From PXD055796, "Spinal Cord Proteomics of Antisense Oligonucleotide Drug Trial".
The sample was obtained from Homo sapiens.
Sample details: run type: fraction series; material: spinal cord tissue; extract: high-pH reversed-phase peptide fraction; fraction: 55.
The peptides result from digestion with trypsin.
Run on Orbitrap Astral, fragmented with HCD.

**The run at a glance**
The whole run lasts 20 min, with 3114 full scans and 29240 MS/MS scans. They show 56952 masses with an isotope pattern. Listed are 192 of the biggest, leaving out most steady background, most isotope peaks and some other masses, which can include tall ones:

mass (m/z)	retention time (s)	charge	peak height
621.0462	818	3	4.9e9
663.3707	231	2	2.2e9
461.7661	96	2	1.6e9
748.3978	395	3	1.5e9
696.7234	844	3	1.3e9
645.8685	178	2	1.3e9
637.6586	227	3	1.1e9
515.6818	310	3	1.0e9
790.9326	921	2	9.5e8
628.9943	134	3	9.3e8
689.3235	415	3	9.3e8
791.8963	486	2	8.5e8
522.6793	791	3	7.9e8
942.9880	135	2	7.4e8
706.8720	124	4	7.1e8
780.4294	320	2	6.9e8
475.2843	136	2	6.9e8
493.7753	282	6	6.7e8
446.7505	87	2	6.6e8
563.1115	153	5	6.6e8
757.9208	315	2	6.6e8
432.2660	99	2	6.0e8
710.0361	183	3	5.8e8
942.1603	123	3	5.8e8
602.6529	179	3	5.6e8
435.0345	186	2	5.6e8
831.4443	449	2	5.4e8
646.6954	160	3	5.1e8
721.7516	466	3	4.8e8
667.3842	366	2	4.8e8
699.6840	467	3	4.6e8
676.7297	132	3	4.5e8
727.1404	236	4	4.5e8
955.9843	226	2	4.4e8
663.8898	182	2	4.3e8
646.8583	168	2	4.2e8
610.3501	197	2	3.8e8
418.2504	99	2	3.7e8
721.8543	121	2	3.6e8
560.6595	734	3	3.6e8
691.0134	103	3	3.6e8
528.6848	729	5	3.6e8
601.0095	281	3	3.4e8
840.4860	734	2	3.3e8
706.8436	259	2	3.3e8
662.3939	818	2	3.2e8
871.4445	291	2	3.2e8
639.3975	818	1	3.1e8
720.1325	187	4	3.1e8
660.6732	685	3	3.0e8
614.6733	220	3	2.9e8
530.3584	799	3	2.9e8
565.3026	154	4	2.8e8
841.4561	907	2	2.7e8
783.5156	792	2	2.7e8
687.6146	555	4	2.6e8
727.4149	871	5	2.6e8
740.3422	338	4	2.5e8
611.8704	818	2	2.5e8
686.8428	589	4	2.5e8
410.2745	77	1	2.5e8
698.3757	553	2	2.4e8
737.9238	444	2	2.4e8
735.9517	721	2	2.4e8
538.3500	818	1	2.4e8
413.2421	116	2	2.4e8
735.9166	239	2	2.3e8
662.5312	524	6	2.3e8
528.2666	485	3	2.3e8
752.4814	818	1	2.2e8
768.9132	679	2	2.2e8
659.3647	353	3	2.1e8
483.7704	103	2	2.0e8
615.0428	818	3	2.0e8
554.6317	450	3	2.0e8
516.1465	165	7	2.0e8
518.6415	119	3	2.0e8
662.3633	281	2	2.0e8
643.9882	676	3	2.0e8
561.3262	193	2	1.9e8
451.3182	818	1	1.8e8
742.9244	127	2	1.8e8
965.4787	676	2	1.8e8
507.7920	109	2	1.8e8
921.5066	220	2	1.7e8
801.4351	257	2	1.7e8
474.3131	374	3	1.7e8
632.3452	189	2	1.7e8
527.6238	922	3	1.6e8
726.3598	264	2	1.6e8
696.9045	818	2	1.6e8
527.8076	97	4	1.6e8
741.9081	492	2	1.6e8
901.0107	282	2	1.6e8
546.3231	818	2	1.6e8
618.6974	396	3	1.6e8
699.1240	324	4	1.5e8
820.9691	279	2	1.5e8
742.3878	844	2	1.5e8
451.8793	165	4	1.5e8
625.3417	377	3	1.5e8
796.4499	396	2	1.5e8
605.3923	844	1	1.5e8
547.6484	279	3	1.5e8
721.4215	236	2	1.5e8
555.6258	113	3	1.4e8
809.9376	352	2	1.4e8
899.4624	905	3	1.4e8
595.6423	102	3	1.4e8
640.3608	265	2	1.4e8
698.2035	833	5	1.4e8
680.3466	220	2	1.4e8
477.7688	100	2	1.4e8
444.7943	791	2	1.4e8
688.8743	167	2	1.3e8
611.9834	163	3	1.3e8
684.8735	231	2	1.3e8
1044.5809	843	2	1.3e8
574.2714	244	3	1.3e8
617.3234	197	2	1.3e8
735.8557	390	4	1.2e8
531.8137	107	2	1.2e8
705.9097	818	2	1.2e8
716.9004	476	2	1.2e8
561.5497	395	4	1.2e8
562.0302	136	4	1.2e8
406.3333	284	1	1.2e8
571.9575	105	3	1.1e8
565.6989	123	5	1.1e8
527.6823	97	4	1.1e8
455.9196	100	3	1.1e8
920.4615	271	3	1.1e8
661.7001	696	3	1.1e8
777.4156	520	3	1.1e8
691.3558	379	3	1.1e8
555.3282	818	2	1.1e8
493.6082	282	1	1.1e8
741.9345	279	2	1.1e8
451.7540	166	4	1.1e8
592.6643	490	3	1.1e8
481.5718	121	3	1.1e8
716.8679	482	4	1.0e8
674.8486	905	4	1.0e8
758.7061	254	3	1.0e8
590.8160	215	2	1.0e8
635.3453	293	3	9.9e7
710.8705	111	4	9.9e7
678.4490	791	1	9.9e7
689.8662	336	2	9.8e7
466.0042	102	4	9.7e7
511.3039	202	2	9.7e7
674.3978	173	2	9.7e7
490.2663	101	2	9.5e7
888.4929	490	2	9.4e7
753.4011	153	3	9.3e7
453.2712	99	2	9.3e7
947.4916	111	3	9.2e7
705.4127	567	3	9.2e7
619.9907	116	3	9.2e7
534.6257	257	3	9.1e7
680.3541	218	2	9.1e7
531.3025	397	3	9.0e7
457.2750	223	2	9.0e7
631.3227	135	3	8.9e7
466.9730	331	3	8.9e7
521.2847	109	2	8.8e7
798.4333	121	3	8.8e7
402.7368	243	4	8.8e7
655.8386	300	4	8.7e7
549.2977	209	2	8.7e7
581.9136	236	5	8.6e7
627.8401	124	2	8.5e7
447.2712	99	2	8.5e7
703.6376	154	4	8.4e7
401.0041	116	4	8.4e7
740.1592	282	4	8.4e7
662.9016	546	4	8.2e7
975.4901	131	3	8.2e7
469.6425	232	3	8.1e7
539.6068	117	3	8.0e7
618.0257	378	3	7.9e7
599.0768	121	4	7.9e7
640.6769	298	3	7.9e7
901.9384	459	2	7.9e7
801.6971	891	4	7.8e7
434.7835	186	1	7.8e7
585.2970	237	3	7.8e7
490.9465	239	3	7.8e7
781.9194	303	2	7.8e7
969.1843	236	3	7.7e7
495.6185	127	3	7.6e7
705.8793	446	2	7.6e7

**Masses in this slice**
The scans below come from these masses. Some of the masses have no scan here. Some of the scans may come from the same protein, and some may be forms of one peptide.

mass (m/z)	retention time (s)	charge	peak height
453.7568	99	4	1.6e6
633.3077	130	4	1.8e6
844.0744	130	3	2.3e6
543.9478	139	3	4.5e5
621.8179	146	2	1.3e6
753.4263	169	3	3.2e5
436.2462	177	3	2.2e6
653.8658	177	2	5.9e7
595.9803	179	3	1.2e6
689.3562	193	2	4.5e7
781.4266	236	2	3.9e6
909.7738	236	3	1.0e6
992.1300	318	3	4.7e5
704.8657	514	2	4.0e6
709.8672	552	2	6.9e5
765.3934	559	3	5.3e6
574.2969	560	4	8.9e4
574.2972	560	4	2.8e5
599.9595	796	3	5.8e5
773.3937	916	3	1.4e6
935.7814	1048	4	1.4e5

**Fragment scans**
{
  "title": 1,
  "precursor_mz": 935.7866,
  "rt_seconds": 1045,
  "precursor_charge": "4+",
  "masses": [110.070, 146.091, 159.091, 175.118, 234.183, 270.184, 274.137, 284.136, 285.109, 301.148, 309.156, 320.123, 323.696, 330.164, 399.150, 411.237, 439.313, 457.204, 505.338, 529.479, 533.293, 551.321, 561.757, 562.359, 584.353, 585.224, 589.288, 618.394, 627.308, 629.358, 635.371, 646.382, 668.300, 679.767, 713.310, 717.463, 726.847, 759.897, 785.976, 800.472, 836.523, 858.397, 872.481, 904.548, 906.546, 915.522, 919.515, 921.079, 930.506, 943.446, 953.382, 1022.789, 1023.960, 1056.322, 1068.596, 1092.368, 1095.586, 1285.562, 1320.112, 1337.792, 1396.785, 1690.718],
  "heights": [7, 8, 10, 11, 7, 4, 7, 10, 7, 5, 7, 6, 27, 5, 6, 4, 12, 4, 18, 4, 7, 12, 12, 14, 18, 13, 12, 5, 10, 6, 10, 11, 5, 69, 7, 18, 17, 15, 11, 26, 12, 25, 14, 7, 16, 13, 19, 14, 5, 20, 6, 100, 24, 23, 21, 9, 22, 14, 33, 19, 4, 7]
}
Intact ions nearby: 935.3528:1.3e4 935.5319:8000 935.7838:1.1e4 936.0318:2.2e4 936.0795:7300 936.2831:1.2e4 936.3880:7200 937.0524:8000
Peak assignments:
y8^2	800.47
y10^2 +VM	915.52
y13^2 +WSS	1095.59
b2 +(tmtpro)-NN	533.29
b3 +I	646.38
b5 +PE	872.48
b7 +PV	1068.60
b10 +VIG	1337.79
b3-17	629.36
a3	618.39
imm. W	159.09
Candidate: (tmtpro)-NNIPEPVVIGIVWSSVMSTVEWNK(tmtpro)K(tmtpro) with an M+1 precursor [likely, 80%]
From: eIF5-mimic protein 2 (BZW1, Q7L1Q6), if the peptide is right

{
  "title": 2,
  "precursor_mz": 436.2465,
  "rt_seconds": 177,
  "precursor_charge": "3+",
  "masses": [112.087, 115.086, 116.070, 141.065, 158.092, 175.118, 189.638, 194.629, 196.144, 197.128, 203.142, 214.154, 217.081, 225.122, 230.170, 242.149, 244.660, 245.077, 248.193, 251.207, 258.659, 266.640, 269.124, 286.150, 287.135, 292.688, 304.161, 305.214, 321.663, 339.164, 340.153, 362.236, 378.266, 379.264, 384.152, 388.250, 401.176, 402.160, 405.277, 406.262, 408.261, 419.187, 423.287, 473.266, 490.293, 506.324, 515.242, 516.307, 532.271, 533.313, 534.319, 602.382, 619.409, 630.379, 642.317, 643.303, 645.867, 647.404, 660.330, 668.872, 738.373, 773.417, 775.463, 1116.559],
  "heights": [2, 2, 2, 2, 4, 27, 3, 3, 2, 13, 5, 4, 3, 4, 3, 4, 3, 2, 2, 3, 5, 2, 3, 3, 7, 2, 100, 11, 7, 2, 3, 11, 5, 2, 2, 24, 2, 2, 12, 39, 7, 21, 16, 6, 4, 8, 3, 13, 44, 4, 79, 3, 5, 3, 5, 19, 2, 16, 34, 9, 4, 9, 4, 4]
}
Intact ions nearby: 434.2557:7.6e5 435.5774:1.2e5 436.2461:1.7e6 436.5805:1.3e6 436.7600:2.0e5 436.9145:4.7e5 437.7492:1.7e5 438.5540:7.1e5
Peak assignments:
y1 +R	175.12
y2 +E	304.16
y3 +D	419.19
y4 +L	532.27
y4^2	266.64
y5 +Q	660.33
y6 +L	773.42
b1 +(tmtpro)-T	406.26
b2 +Q	534.32
b3 +L	647.40
b4 +Q	775.46
y1-17	158.09
y2-18	286.15
y2-17	287.14
y3-18	401.18
y3-17	402.16
y4-17	515.24
y5-18	642.32
y5-17	643.30
y5-18^2	321.66
b2-18	516.31
b3-17	630.38
a1	378.27
a2	506.32
a3	619.41
int(QL-28)	214.15
int(DE-28)	217.08
int(QL)	242.15
int(DE)	245.08
imm. R-17	112.09
tag ion	305.21
Candidate: (tmtpro)-TQLQLDER [confident, 99%]
From: Tricarboxylate transport protein, mitochondrial (SLC25A1, P53007)

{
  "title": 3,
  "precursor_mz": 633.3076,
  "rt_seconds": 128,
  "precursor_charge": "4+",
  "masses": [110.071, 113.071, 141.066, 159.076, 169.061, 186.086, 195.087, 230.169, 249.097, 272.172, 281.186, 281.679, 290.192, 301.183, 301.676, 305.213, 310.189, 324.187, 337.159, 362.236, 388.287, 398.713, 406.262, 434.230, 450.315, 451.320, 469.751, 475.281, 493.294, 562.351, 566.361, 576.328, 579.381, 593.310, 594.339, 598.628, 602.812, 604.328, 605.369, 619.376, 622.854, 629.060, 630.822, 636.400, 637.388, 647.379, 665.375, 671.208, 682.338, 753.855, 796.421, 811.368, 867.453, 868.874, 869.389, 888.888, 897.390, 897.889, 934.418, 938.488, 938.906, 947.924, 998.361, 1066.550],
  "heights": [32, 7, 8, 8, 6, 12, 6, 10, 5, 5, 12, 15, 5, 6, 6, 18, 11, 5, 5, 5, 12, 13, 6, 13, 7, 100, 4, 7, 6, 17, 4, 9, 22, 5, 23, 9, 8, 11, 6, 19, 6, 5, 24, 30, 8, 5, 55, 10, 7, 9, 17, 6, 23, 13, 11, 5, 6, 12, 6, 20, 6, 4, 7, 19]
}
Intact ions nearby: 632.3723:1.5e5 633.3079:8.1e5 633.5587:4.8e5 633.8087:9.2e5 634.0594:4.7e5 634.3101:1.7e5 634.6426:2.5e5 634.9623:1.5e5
Peak assignments:
y1 +K(tmtpro)	451.32
y2 +Q	579.38
y2^2	290.19
y3 +G	636.40
b1 +(tmtpro)-T	406.26
b2 +S	493.29
b3 +T	594.34
b4 +A	665.38
b5 +M	796.42
b6 +A	867.45
b7 +A	938.49
b8 +Q	1066.55
b10^2 +HG	630.82
b12^2 +MD	753.86
b13^2 +D	811.37
b14^2 +D	868.87
b15^2 +G	897.39
b16^2 +T	947.92
y2-17	562.35
y2-17^2	281.68
y3-17	619.38
y3-17^2	310.19
b2-18	475.28
b3-18	576.33
b9-18^2	593.31
b15-17^2	888.89
b16-18^2	938.91
a4	637.39
p-17^4	629.06
int(GT-18)	141.07
int(GT)	159.08
int(GQ)	186.09
int(HG)	195.09
int(AQH)	337.16
imm. H	110.07
tag ion	305.21
b15^2+i	897.89
Candidate: (tmtpro)-TSTAMAAQHGMDDDGTGQK(tmtpro) [confident, 99%]
From: Gelsolin (GSN, P06396)

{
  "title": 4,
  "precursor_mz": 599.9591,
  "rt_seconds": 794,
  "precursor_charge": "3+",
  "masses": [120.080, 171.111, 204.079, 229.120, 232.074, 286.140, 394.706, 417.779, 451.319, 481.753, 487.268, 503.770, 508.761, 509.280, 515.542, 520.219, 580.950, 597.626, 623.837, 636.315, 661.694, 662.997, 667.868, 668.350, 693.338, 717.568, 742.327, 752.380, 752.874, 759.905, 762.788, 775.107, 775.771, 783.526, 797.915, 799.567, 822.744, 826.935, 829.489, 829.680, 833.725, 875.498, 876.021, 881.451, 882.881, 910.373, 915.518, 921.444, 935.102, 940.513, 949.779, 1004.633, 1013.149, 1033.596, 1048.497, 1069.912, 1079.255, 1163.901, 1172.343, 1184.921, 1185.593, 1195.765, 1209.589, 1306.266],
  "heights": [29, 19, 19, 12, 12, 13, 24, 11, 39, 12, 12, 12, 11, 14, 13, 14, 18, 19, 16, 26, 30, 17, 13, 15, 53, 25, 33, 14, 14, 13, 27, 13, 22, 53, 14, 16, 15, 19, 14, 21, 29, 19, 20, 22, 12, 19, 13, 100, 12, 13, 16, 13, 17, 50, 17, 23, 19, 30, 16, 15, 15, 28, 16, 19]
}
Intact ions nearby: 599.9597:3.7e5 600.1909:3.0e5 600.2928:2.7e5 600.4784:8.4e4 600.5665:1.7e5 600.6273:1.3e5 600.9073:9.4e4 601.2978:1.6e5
Peak assignments:
y5	520.22
b3 +(tmtpro)-DSE	636.32
b4 +G	693.34
b6 +ID	921.44
Candidate: (tmtpro)-DSEGIDIMLGVC(cam)AN [possible, 55%]
From: Band 4.1-like protein 1 (EPB41L1, Q9H4G0), if the peptide is right

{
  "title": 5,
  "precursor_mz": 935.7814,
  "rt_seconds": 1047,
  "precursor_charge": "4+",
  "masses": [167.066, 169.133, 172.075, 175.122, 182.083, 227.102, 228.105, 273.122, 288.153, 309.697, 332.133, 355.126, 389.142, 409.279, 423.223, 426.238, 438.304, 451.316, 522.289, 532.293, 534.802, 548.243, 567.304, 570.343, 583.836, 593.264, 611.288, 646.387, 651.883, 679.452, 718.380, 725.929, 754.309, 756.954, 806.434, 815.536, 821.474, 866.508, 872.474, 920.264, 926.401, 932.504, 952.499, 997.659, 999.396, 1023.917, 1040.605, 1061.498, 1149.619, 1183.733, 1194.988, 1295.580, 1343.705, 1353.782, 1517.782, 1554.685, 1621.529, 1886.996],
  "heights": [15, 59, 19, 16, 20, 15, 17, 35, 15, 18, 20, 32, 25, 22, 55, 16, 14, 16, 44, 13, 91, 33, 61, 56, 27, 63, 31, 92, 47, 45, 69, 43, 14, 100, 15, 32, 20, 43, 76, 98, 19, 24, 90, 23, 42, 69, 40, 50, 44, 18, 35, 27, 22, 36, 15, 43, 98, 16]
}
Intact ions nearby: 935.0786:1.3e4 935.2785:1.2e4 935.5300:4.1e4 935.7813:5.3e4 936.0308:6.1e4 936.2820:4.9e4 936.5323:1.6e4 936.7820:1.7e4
Peak assignments:
y1 +K(tmtpro)	451.32
y3 +NK(tmtpro)	997.66
y4 +W	1183.73
y7^2 +TVE	756.95
b3 +(tmtpro)-NNI	646.39
b5 +PE	872.47
b6-17	952.50
Candidate: (tmtpro)-NNIPEPVVIGIVWSSVMSTVEWNK(tmtpro)K(tmtpro) with an M+1 precursor [probable, 90%]
From: eIF5-mimic protein 2 (BZW1, Q7L1Q6)

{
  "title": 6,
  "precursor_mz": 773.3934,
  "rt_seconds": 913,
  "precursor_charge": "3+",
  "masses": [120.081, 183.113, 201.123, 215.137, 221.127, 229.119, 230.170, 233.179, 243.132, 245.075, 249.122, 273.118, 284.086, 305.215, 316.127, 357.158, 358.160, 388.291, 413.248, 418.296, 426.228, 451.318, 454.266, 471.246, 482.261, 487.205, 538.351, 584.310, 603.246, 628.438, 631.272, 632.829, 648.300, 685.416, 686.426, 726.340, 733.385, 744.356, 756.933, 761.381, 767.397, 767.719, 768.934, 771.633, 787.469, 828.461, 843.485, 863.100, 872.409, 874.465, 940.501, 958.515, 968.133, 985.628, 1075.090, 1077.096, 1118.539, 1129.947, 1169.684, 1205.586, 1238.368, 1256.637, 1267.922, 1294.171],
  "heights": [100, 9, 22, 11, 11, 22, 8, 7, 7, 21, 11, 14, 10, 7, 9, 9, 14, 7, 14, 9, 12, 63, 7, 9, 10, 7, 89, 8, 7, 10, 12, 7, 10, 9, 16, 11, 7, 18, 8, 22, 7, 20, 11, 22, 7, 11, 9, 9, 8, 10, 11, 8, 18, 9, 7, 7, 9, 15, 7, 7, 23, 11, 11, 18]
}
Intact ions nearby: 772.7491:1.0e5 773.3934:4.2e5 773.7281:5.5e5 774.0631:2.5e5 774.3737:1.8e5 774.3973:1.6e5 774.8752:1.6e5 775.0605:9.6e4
Peak assignments:
y1 +K(tmtpro)	451.32
y2 +S	538.35
y3 +F	685.42
y5 +GT	843.49
y6 +D	958.52
b2 +LD	229.12
b6	648.30
b7 +L	761.38
b8 +I	874.47
b10 +ED	1118.54
y5-18^2	413.25
y6-18	940.50
y6-17^2	471.25
b6-17	631.27
b7-17	744.36
a2	201.12
a7	733.39
p-18^3	767.40
p-17^3	767.72
int(IE-28)	215.14
int(FT-28)	221.13
int(IE)	243.13
int(ED)	245.08
int(FT)	249.12
int(TGN)	273.12
int(IED)	358.16
int(EDIE)	487.21
imm. F	120.08
tag ion	305.22
Candidate: LDFTGNLIEDIEDGTFSK(tmtpro) [confident, 99%]
From: Mimecan (OGN, P20774)

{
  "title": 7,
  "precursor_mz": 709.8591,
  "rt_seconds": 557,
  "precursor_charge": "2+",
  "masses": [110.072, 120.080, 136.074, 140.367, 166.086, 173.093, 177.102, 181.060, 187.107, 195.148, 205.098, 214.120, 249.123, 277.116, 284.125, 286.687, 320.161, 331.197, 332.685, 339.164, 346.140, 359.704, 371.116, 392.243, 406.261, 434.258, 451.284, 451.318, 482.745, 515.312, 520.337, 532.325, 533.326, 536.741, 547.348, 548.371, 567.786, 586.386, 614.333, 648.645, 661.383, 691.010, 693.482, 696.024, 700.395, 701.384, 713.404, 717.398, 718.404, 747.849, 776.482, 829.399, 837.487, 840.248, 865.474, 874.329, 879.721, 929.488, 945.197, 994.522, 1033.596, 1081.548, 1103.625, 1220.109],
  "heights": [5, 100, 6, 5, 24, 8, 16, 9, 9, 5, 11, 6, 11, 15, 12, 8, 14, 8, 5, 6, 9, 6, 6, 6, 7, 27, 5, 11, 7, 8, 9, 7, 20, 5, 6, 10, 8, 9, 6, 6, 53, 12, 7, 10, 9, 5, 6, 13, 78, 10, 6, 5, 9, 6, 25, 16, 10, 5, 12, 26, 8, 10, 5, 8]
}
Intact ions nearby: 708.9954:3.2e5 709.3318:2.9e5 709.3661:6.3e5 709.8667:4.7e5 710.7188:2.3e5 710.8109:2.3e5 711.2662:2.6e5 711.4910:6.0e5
Peak assignments:
y1 +F	166.09
b1 +(tmtpro)-E	434.26
b2 +V	533.33
b3 +Q	661.38
b4 +G	718.40
b5 +F	865.47
b6 +E	994.52
b7 +S	1081.55
y2-18	249.12
y3-18	320.16
b2-18	515.31
b4-18	700.40
b4-17	701.38
a1	406.26
int(AT)	173.09
int(GF-28)	177.10
int(GF)	205.10
int(FE)	277.12
imm. F	120.08
Candidate: (tmtpro)-EVQGFESATF [confident, 99%]
From: Gelsolin (GSN, P06396)

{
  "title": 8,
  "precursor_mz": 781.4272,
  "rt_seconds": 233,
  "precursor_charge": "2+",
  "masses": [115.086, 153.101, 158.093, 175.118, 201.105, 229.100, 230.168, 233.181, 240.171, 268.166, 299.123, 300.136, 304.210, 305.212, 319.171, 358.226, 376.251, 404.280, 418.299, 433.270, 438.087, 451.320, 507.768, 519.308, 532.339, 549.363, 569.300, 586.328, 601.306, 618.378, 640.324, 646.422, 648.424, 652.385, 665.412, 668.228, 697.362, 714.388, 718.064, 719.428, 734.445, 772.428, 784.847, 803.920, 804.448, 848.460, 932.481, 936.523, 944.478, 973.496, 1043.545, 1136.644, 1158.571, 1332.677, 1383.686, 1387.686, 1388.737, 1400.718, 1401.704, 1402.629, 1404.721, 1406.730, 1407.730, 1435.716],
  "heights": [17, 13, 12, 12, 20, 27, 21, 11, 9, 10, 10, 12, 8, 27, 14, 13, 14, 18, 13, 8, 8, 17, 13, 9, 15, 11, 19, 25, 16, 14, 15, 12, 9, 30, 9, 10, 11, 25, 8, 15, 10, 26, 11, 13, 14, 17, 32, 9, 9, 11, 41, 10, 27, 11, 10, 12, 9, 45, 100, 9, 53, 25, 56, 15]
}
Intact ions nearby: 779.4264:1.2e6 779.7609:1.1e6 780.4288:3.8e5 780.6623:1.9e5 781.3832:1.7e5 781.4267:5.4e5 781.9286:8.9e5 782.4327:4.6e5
Peak assignments:
y1 +R	175.12
y3 +SG	319.17
y6 +PGL	586.33
y7 +Q	714.39
y9 +TE	944.48
y10 +V	1043.55
y11 +D	1158.57
b1 +(tmtpro)-V	404.28
b2 +D	519.31
b3 +V	618.38
b4 +T	719.43
b5 +E	848.46
y1-17	158.09
y6-17	569.30
y7-17	697.36
p-18^2	772.43
int(PGL)	268.17
tag ion	305.21
Candidate: (tmtpro)-VDVTEQPGLSGR [confident, 99%]
From: Thioredoxin-related transmembrane protein 1 (TMX1, Q9H3N1)

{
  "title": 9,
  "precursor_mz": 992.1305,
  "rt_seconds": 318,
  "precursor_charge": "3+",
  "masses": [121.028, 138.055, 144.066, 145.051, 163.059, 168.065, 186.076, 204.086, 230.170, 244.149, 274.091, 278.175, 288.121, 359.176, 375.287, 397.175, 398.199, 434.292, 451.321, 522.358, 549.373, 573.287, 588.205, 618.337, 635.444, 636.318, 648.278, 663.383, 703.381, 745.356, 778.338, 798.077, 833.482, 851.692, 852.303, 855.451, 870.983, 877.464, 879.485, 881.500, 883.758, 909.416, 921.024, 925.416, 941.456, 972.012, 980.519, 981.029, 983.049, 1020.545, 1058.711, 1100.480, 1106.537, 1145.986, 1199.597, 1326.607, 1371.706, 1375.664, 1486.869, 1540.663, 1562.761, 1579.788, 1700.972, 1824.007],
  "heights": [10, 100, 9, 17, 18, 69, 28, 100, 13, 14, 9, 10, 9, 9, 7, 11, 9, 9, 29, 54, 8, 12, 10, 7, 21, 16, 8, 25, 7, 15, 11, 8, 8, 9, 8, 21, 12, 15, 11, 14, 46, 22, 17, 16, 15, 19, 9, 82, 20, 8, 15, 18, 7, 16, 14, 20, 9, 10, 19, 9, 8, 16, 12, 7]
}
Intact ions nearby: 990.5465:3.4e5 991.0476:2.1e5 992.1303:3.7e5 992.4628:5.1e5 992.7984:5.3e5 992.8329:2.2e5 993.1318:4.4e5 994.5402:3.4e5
Peak assignments:
y1 +K(tmtpro)	451.32
y2 +A	522.36
y3 +I	635.44
y5 +MD	881.50
b5	877.46
y1-17	434.29
ox HexNAc fragment	138.06
ox HexNAc fragment	144.07
ox HexNAc-2H2O	168.07
ox HexNAc-H2O	186.08
ox HexNAc	204.09
Y0^2	879.49
Y1^2	981.03
Candidate: (tmtpro)-VN(HexNAc2Hex5)ETEMDIAK(tmtpro) [probable, 90%]
From: Protein CREG1 (CREG1, O75629)

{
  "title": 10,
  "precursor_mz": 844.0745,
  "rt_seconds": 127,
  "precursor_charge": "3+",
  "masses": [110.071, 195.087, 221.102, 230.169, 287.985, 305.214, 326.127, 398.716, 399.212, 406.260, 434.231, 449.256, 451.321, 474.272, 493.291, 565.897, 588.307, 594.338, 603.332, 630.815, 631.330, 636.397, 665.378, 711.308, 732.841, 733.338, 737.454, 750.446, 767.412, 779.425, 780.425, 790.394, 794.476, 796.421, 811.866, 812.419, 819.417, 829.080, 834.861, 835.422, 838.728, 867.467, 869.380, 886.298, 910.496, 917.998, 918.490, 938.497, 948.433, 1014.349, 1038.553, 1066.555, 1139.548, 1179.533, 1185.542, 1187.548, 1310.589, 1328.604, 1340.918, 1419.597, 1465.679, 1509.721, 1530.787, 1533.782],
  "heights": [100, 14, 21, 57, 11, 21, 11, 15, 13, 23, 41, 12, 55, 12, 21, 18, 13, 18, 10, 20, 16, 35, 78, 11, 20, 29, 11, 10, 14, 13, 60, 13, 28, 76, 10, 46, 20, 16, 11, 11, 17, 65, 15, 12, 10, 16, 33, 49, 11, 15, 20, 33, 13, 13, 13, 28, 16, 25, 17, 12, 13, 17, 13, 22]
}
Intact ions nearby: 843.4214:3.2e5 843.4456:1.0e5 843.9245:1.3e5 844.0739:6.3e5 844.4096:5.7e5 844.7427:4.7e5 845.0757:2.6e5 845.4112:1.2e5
The same neutral mass as scan 3, in a different charge state and at about the same time. The peaks in common include that scan's b4, b5, b6, b7, b8, b10^2, y1 and y3.
Peak assignments:
y1 +K(tmtpro)	451.32
y3 +GQ	636.40
y4 +T	737.45
y5 +G	794.48
y8 +DDD	1139.55
y11^2 +HGM	732.84
b1 +(tmtpro)-T	406.26
b2 +S	493.29
b3 +T	594.34
b4 +A	665.38
b5 +M	796.42
b6 +A	867.47
b7 +A	938.50
b8 +Q	1066.56
b10^2 +HG	630.82
y10-17	1310.59
a7	910.50
a8	1038.55
int(HG)	195.09
int(HGM)	326.13
imm. H	110.07
tag ion	305.21
y11^2+i	733.34
Candidate: (tmtpro)-TSTAMAAQHGMDDDGTGQK(tmtpro) [confident, 99%]
From: Gelsolin (GSN, P06396)

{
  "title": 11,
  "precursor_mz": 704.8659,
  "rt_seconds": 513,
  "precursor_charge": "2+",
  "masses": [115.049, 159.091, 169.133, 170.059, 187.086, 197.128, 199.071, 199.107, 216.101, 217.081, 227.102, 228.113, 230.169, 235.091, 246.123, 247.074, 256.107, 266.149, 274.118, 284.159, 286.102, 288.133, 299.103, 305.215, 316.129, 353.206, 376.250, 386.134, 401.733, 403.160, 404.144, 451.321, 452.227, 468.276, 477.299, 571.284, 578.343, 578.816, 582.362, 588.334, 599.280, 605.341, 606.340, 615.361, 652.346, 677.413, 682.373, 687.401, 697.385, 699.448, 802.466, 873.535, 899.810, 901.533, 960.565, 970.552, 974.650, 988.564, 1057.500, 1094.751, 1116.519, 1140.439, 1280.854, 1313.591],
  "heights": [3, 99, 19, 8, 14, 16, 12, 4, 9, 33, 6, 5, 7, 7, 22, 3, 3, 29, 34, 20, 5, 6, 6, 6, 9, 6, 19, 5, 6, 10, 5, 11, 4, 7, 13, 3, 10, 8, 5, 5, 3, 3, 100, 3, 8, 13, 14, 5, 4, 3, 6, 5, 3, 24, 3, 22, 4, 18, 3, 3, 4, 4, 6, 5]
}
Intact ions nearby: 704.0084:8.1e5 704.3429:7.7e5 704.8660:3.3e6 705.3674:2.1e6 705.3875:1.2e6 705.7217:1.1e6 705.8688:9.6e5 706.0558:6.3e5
Peak assignments:
y2 +ES	235.09
b1 +(tmtpro)-A	376.25
b2 +T	477.30
b3 +E	606.34
b5 +VP	802.47
b6 +V	901.53
b7 +S	988.56
y2-18	217.08
y3-18	403.16
b3-18	588.33
b4-18	687.40
b7-18	970.55
a3	578.34
a6	873.54
a7	960.57
int(VP-28)	169.13
int(VP)	197.13
int(SW-28)	246.12
int(SW-18)	256.11
int(PVS-18)	266.15
int(SW)	274.12
int(PVS)	284.16
int(WE-28)	288.13
int(WE)	316.13
int(PVSWE)	599.28
imm. W	159.09
tag ion	305.22
Candidate: (tmtpro)-ATEVPVSWES [confident, 99%]
From: Gelsolin (GSN, P06396)

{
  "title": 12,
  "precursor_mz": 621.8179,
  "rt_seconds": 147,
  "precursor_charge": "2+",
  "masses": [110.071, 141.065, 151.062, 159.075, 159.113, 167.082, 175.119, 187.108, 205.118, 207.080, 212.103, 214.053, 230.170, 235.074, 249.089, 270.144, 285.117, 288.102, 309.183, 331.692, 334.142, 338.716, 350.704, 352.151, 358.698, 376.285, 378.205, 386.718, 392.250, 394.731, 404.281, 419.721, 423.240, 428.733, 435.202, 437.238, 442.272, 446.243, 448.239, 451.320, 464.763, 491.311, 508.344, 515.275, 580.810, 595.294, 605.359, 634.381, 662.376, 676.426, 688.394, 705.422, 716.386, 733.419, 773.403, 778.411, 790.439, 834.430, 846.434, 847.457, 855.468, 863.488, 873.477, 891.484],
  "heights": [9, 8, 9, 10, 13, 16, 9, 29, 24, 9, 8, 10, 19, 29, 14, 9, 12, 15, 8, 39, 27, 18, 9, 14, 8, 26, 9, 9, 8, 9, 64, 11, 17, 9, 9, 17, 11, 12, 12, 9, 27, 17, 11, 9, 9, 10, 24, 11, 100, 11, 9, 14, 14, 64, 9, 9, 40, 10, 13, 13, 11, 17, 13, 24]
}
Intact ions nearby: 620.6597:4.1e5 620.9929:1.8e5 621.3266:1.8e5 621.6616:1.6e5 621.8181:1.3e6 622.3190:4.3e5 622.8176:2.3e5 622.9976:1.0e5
Peak assignments:
y2 +SV	205.12
y3 +M(ox)	352.15
b1 +(tmtpro)-V	404.28
b2 +S	491.31
b3 +N	605.36
b4 +G	662.38
b5 +A	733.42
b6 +G	790.44
b7 +T	891.48
y2-18	187.11
y3-18	334.14
b5-17	716.39
b6-17	773.40
b7-18	873.48
a1	376.29
a4	634.38
a5	705.42
a7	863.49
int(GT-18)	141.07
int(GT)	159.08
int(M(ox)S-28)	207.08
int(M(ox)S)	235.07
int(TM(ox))	249.09
Candidate: (tmtpro)-VSNGAGTM(ox)SV [confident, 99%]
From: Gelsolin (GSN, P06396)

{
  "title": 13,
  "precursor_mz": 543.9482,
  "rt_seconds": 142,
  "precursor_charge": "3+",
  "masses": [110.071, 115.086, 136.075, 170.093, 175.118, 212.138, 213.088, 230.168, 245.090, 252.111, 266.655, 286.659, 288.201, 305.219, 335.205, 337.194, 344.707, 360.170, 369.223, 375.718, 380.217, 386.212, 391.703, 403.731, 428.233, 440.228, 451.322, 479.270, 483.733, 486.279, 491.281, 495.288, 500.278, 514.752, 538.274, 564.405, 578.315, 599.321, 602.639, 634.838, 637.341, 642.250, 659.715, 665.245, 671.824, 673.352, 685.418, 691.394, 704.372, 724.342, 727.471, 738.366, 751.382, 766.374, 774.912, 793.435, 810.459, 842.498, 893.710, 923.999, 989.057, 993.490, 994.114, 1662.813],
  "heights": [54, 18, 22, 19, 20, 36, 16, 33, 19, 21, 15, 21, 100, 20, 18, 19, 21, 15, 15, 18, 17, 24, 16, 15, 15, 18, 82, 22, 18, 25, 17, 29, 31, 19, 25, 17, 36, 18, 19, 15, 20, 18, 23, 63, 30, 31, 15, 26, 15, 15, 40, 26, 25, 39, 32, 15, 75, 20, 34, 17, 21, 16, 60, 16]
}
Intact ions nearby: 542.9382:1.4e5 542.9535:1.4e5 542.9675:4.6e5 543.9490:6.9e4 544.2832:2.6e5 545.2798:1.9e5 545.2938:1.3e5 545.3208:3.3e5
Peak assignments:
y1 +R	175.12
y2 +I	288.20
y4 +PD	500.28
y5 +H	637.34
y6 +N	751.38
b4	766.37
b6 +IN	993.49
b9^2 +HPD	671.82
p-17^3	538.27
imm. H	110.07
Candidate: (tmtpro)-EMSNINHPDIR [confident, 99%]
From: Protein MON2 homolog (MON2, Q7Z3U7)

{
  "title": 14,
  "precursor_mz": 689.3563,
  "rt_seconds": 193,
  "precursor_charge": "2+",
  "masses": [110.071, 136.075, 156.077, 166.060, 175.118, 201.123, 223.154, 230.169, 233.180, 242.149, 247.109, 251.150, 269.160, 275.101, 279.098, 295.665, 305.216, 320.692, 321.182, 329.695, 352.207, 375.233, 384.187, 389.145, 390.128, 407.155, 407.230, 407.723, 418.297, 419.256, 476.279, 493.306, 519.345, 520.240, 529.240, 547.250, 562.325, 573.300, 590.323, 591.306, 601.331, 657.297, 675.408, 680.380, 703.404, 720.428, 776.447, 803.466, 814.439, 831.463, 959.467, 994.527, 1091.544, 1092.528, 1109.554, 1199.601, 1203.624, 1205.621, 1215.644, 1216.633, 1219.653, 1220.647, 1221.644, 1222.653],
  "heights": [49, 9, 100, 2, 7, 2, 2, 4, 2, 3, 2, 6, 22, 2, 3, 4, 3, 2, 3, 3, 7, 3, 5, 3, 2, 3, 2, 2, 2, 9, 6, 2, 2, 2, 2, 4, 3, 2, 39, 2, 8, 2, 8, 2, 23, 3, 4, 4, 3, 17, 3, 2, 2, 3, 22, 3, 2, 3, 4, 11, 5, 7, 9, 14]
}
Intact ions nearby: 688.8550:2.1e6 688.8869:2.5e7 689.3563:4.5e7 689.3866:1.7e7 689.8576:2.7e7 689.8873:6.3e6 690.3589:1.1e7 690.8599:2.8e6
Peak assignments:
y1 +H	156.08
y2 +L	269.16
y3 +D	384.19
y4 +Y	547.25
b1 +(tmtpro)-N	419.26
b2 +G	476.28
b3 +N	590.32
b4 +L	703.40
b5 +Q	831.46
b6 +Y	994.53
b7 +D	1109.55
y2-18	251.15
y4-18	529.24
y5-18	657.30
b3-17	573.30
b5-17	814.44
b7-18	1091.54
b7-17	1092.53
b8-17	1205.62
a3	562.33
a4	675.41
a5	803.47
int(LQ)	242.15
int(YD)	279.10
int(QYD)	407.16
int(LQYD)	520.24
imm. H	110.07
imm. Y	136.08
tag ion	305.22
Candidate: (tmtpro)-NGNLQYDLH [confident, 99%]
From: Gelsolin (GSN, P06396)

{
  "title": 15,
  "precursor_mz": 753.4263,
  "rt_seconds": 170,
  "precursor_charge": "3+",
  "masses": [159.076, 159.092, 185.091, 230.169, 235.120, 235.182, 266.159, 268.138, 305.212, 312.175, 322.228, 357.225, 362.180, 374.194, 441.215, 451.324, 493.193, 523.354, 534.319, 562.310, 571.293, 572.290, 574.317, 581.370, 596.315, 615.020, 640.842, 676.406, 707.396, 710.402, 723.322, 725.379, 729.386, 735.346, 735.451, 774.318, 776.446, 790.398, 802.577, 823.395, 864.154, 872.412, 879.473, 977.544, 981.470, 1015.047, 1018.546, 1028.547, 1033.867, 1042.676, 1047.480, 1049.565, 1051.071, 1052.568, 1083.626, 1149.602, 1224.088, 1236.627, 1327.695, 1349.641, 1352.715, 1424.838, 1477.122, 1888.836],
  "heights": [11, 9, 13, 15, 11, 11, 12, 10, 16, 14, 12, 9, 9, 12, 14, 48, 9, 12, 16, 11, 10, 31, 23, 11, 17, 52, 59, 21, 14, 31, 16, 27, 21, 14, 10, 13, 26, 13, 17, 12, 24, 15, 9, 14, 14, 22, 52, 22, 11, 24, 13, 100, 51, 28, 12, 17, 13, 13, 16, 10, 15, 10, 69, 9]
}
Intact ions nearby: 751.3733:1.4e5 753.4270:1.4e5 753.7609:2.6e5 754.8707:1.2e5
Peak assignments: none made
Candidate: unassigned

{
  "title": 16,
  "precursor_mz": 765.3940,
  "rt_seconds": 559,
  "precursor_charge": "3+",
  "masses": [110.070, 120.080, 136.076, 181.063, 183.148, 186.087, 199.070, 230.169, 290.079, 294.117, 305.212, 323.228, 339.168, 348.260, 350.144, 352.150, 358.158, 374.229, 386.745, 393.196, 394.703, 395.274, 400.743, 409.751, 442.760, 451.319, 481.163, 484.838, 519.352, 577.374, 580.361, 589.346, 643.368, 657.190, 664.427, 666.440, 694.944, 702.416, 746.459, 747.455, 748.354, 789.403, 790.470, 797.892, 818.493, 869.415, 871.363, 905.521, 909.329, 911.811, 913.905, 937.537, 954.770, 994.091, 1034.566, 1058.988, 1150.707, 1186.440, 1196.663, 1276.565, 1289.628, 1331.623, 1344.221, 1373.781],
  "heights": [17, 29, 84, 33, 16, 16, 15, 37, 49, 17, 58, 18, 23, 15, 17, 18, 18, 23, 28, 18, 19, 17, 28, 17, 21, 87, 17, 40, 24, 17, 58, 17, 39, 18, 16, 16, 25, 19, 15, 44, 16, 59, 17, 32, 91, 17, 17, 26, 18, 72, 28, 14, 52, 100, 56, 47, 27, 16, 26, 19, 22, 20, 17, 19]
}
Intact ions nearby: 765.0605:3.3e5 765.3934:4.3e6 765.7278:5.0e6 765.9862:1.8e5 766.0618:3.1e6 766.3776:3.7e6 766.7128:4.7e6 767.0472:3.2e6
Peak assignments:
y1 +K(tmtpro)	451.32
y2 +E	580.36
b4	747.46
b5 +A	818.49
b6 +S	905.52
b7 +E	1034.57
int(EVE)	358.16
imm. Y	136.08
tag ion	305.21
Candidate: (tmtpro)-TLLDASEYEC(cam)EVEK(tmtpro) [confident, 99%]
From: Band 4.1-like protein 1 (EPB41L1, Q9H4G0)

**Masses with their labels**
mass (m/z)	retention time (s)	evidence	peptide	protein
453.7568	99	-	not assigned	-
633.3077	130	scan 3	(tmtpro)-TSTAMAAQHGMDDDGTGQK(tmtpro)	GSN
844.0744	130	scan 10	(tmtpro)-TSTAMAAQHGMDDDGTGQK(tmtpro)	GSN
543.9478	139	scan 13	(tmtpro)-EMSNINHPDIR	MON2
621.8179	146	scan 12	(tmtpro)-VSNGAGTM(ox)SV	GSN
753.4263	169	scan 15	not assigned	-
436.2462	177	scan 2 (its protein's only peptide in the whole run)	(tmtpro)-TQLQLDER	SLC25A1 (rests on one peptide)
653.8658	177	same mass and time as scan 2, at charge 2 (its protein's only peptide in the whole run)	(tmtpro)-TQLQLDER	SLC25A1 (rests on one peptide)
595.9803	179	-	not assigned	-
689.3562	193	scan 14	(tmtpro)-NGNLQYDLH	GSN
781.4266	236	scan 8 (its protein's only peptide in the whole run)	(tmtpro)-VDVTEQPGLSGR	TMX1 (rests on one peptide)
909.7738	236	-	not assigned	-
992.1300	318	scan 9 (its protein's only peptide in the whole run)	(tmtpro)-VN(HexNAc2Hex5)ETEMDIAK(tmtpro)	CREG1 (rests on one peptide)
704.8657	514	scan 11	(tmtpro)-ATEVPVSWES	GSN
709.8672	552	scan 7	(tmtpro)-EVQGFESATF	GSN
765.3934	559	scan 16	(tmtpro)-TLLDASEYEC(cam)EVEK(tmtpro)	EPB41L1
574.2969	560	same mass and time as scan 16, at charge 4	(tmtpro)-TLLDASEYEC(cam)EVEK(tmtpro)	EPB41L1
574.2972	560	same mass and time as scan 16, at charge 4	(tmtpro)-TLLDASEYEC(cam)EVEK(tmtpro)	EPB41L1
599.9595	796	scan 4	(tmtpro)-DSEGIDIMLGVC(cam)AN (uncertain)	EPB41L1, if the peptide is right
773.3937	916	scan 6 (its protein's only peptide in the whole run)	LDFTGNLIEDIEDGTFSK(tmtpro)	OGN (rests on one peptide)
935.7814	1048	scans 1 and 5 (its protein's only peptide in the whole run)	(tmtpro)-NNIPEPVVIGIVWSSVMSTVEWNK(tmtpro)K(tmtpro) with an M+1 precursor	BZW1 (rests on one peptide)

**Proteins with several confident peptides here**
- Scans 3, 7, 10, 11, 12 and 14: 5 peptides of Gelsolin (GSN, P06396). These scans cover residues 105-113, 148-157, 200-209, 303-312 and 429-447 of its 782 residues.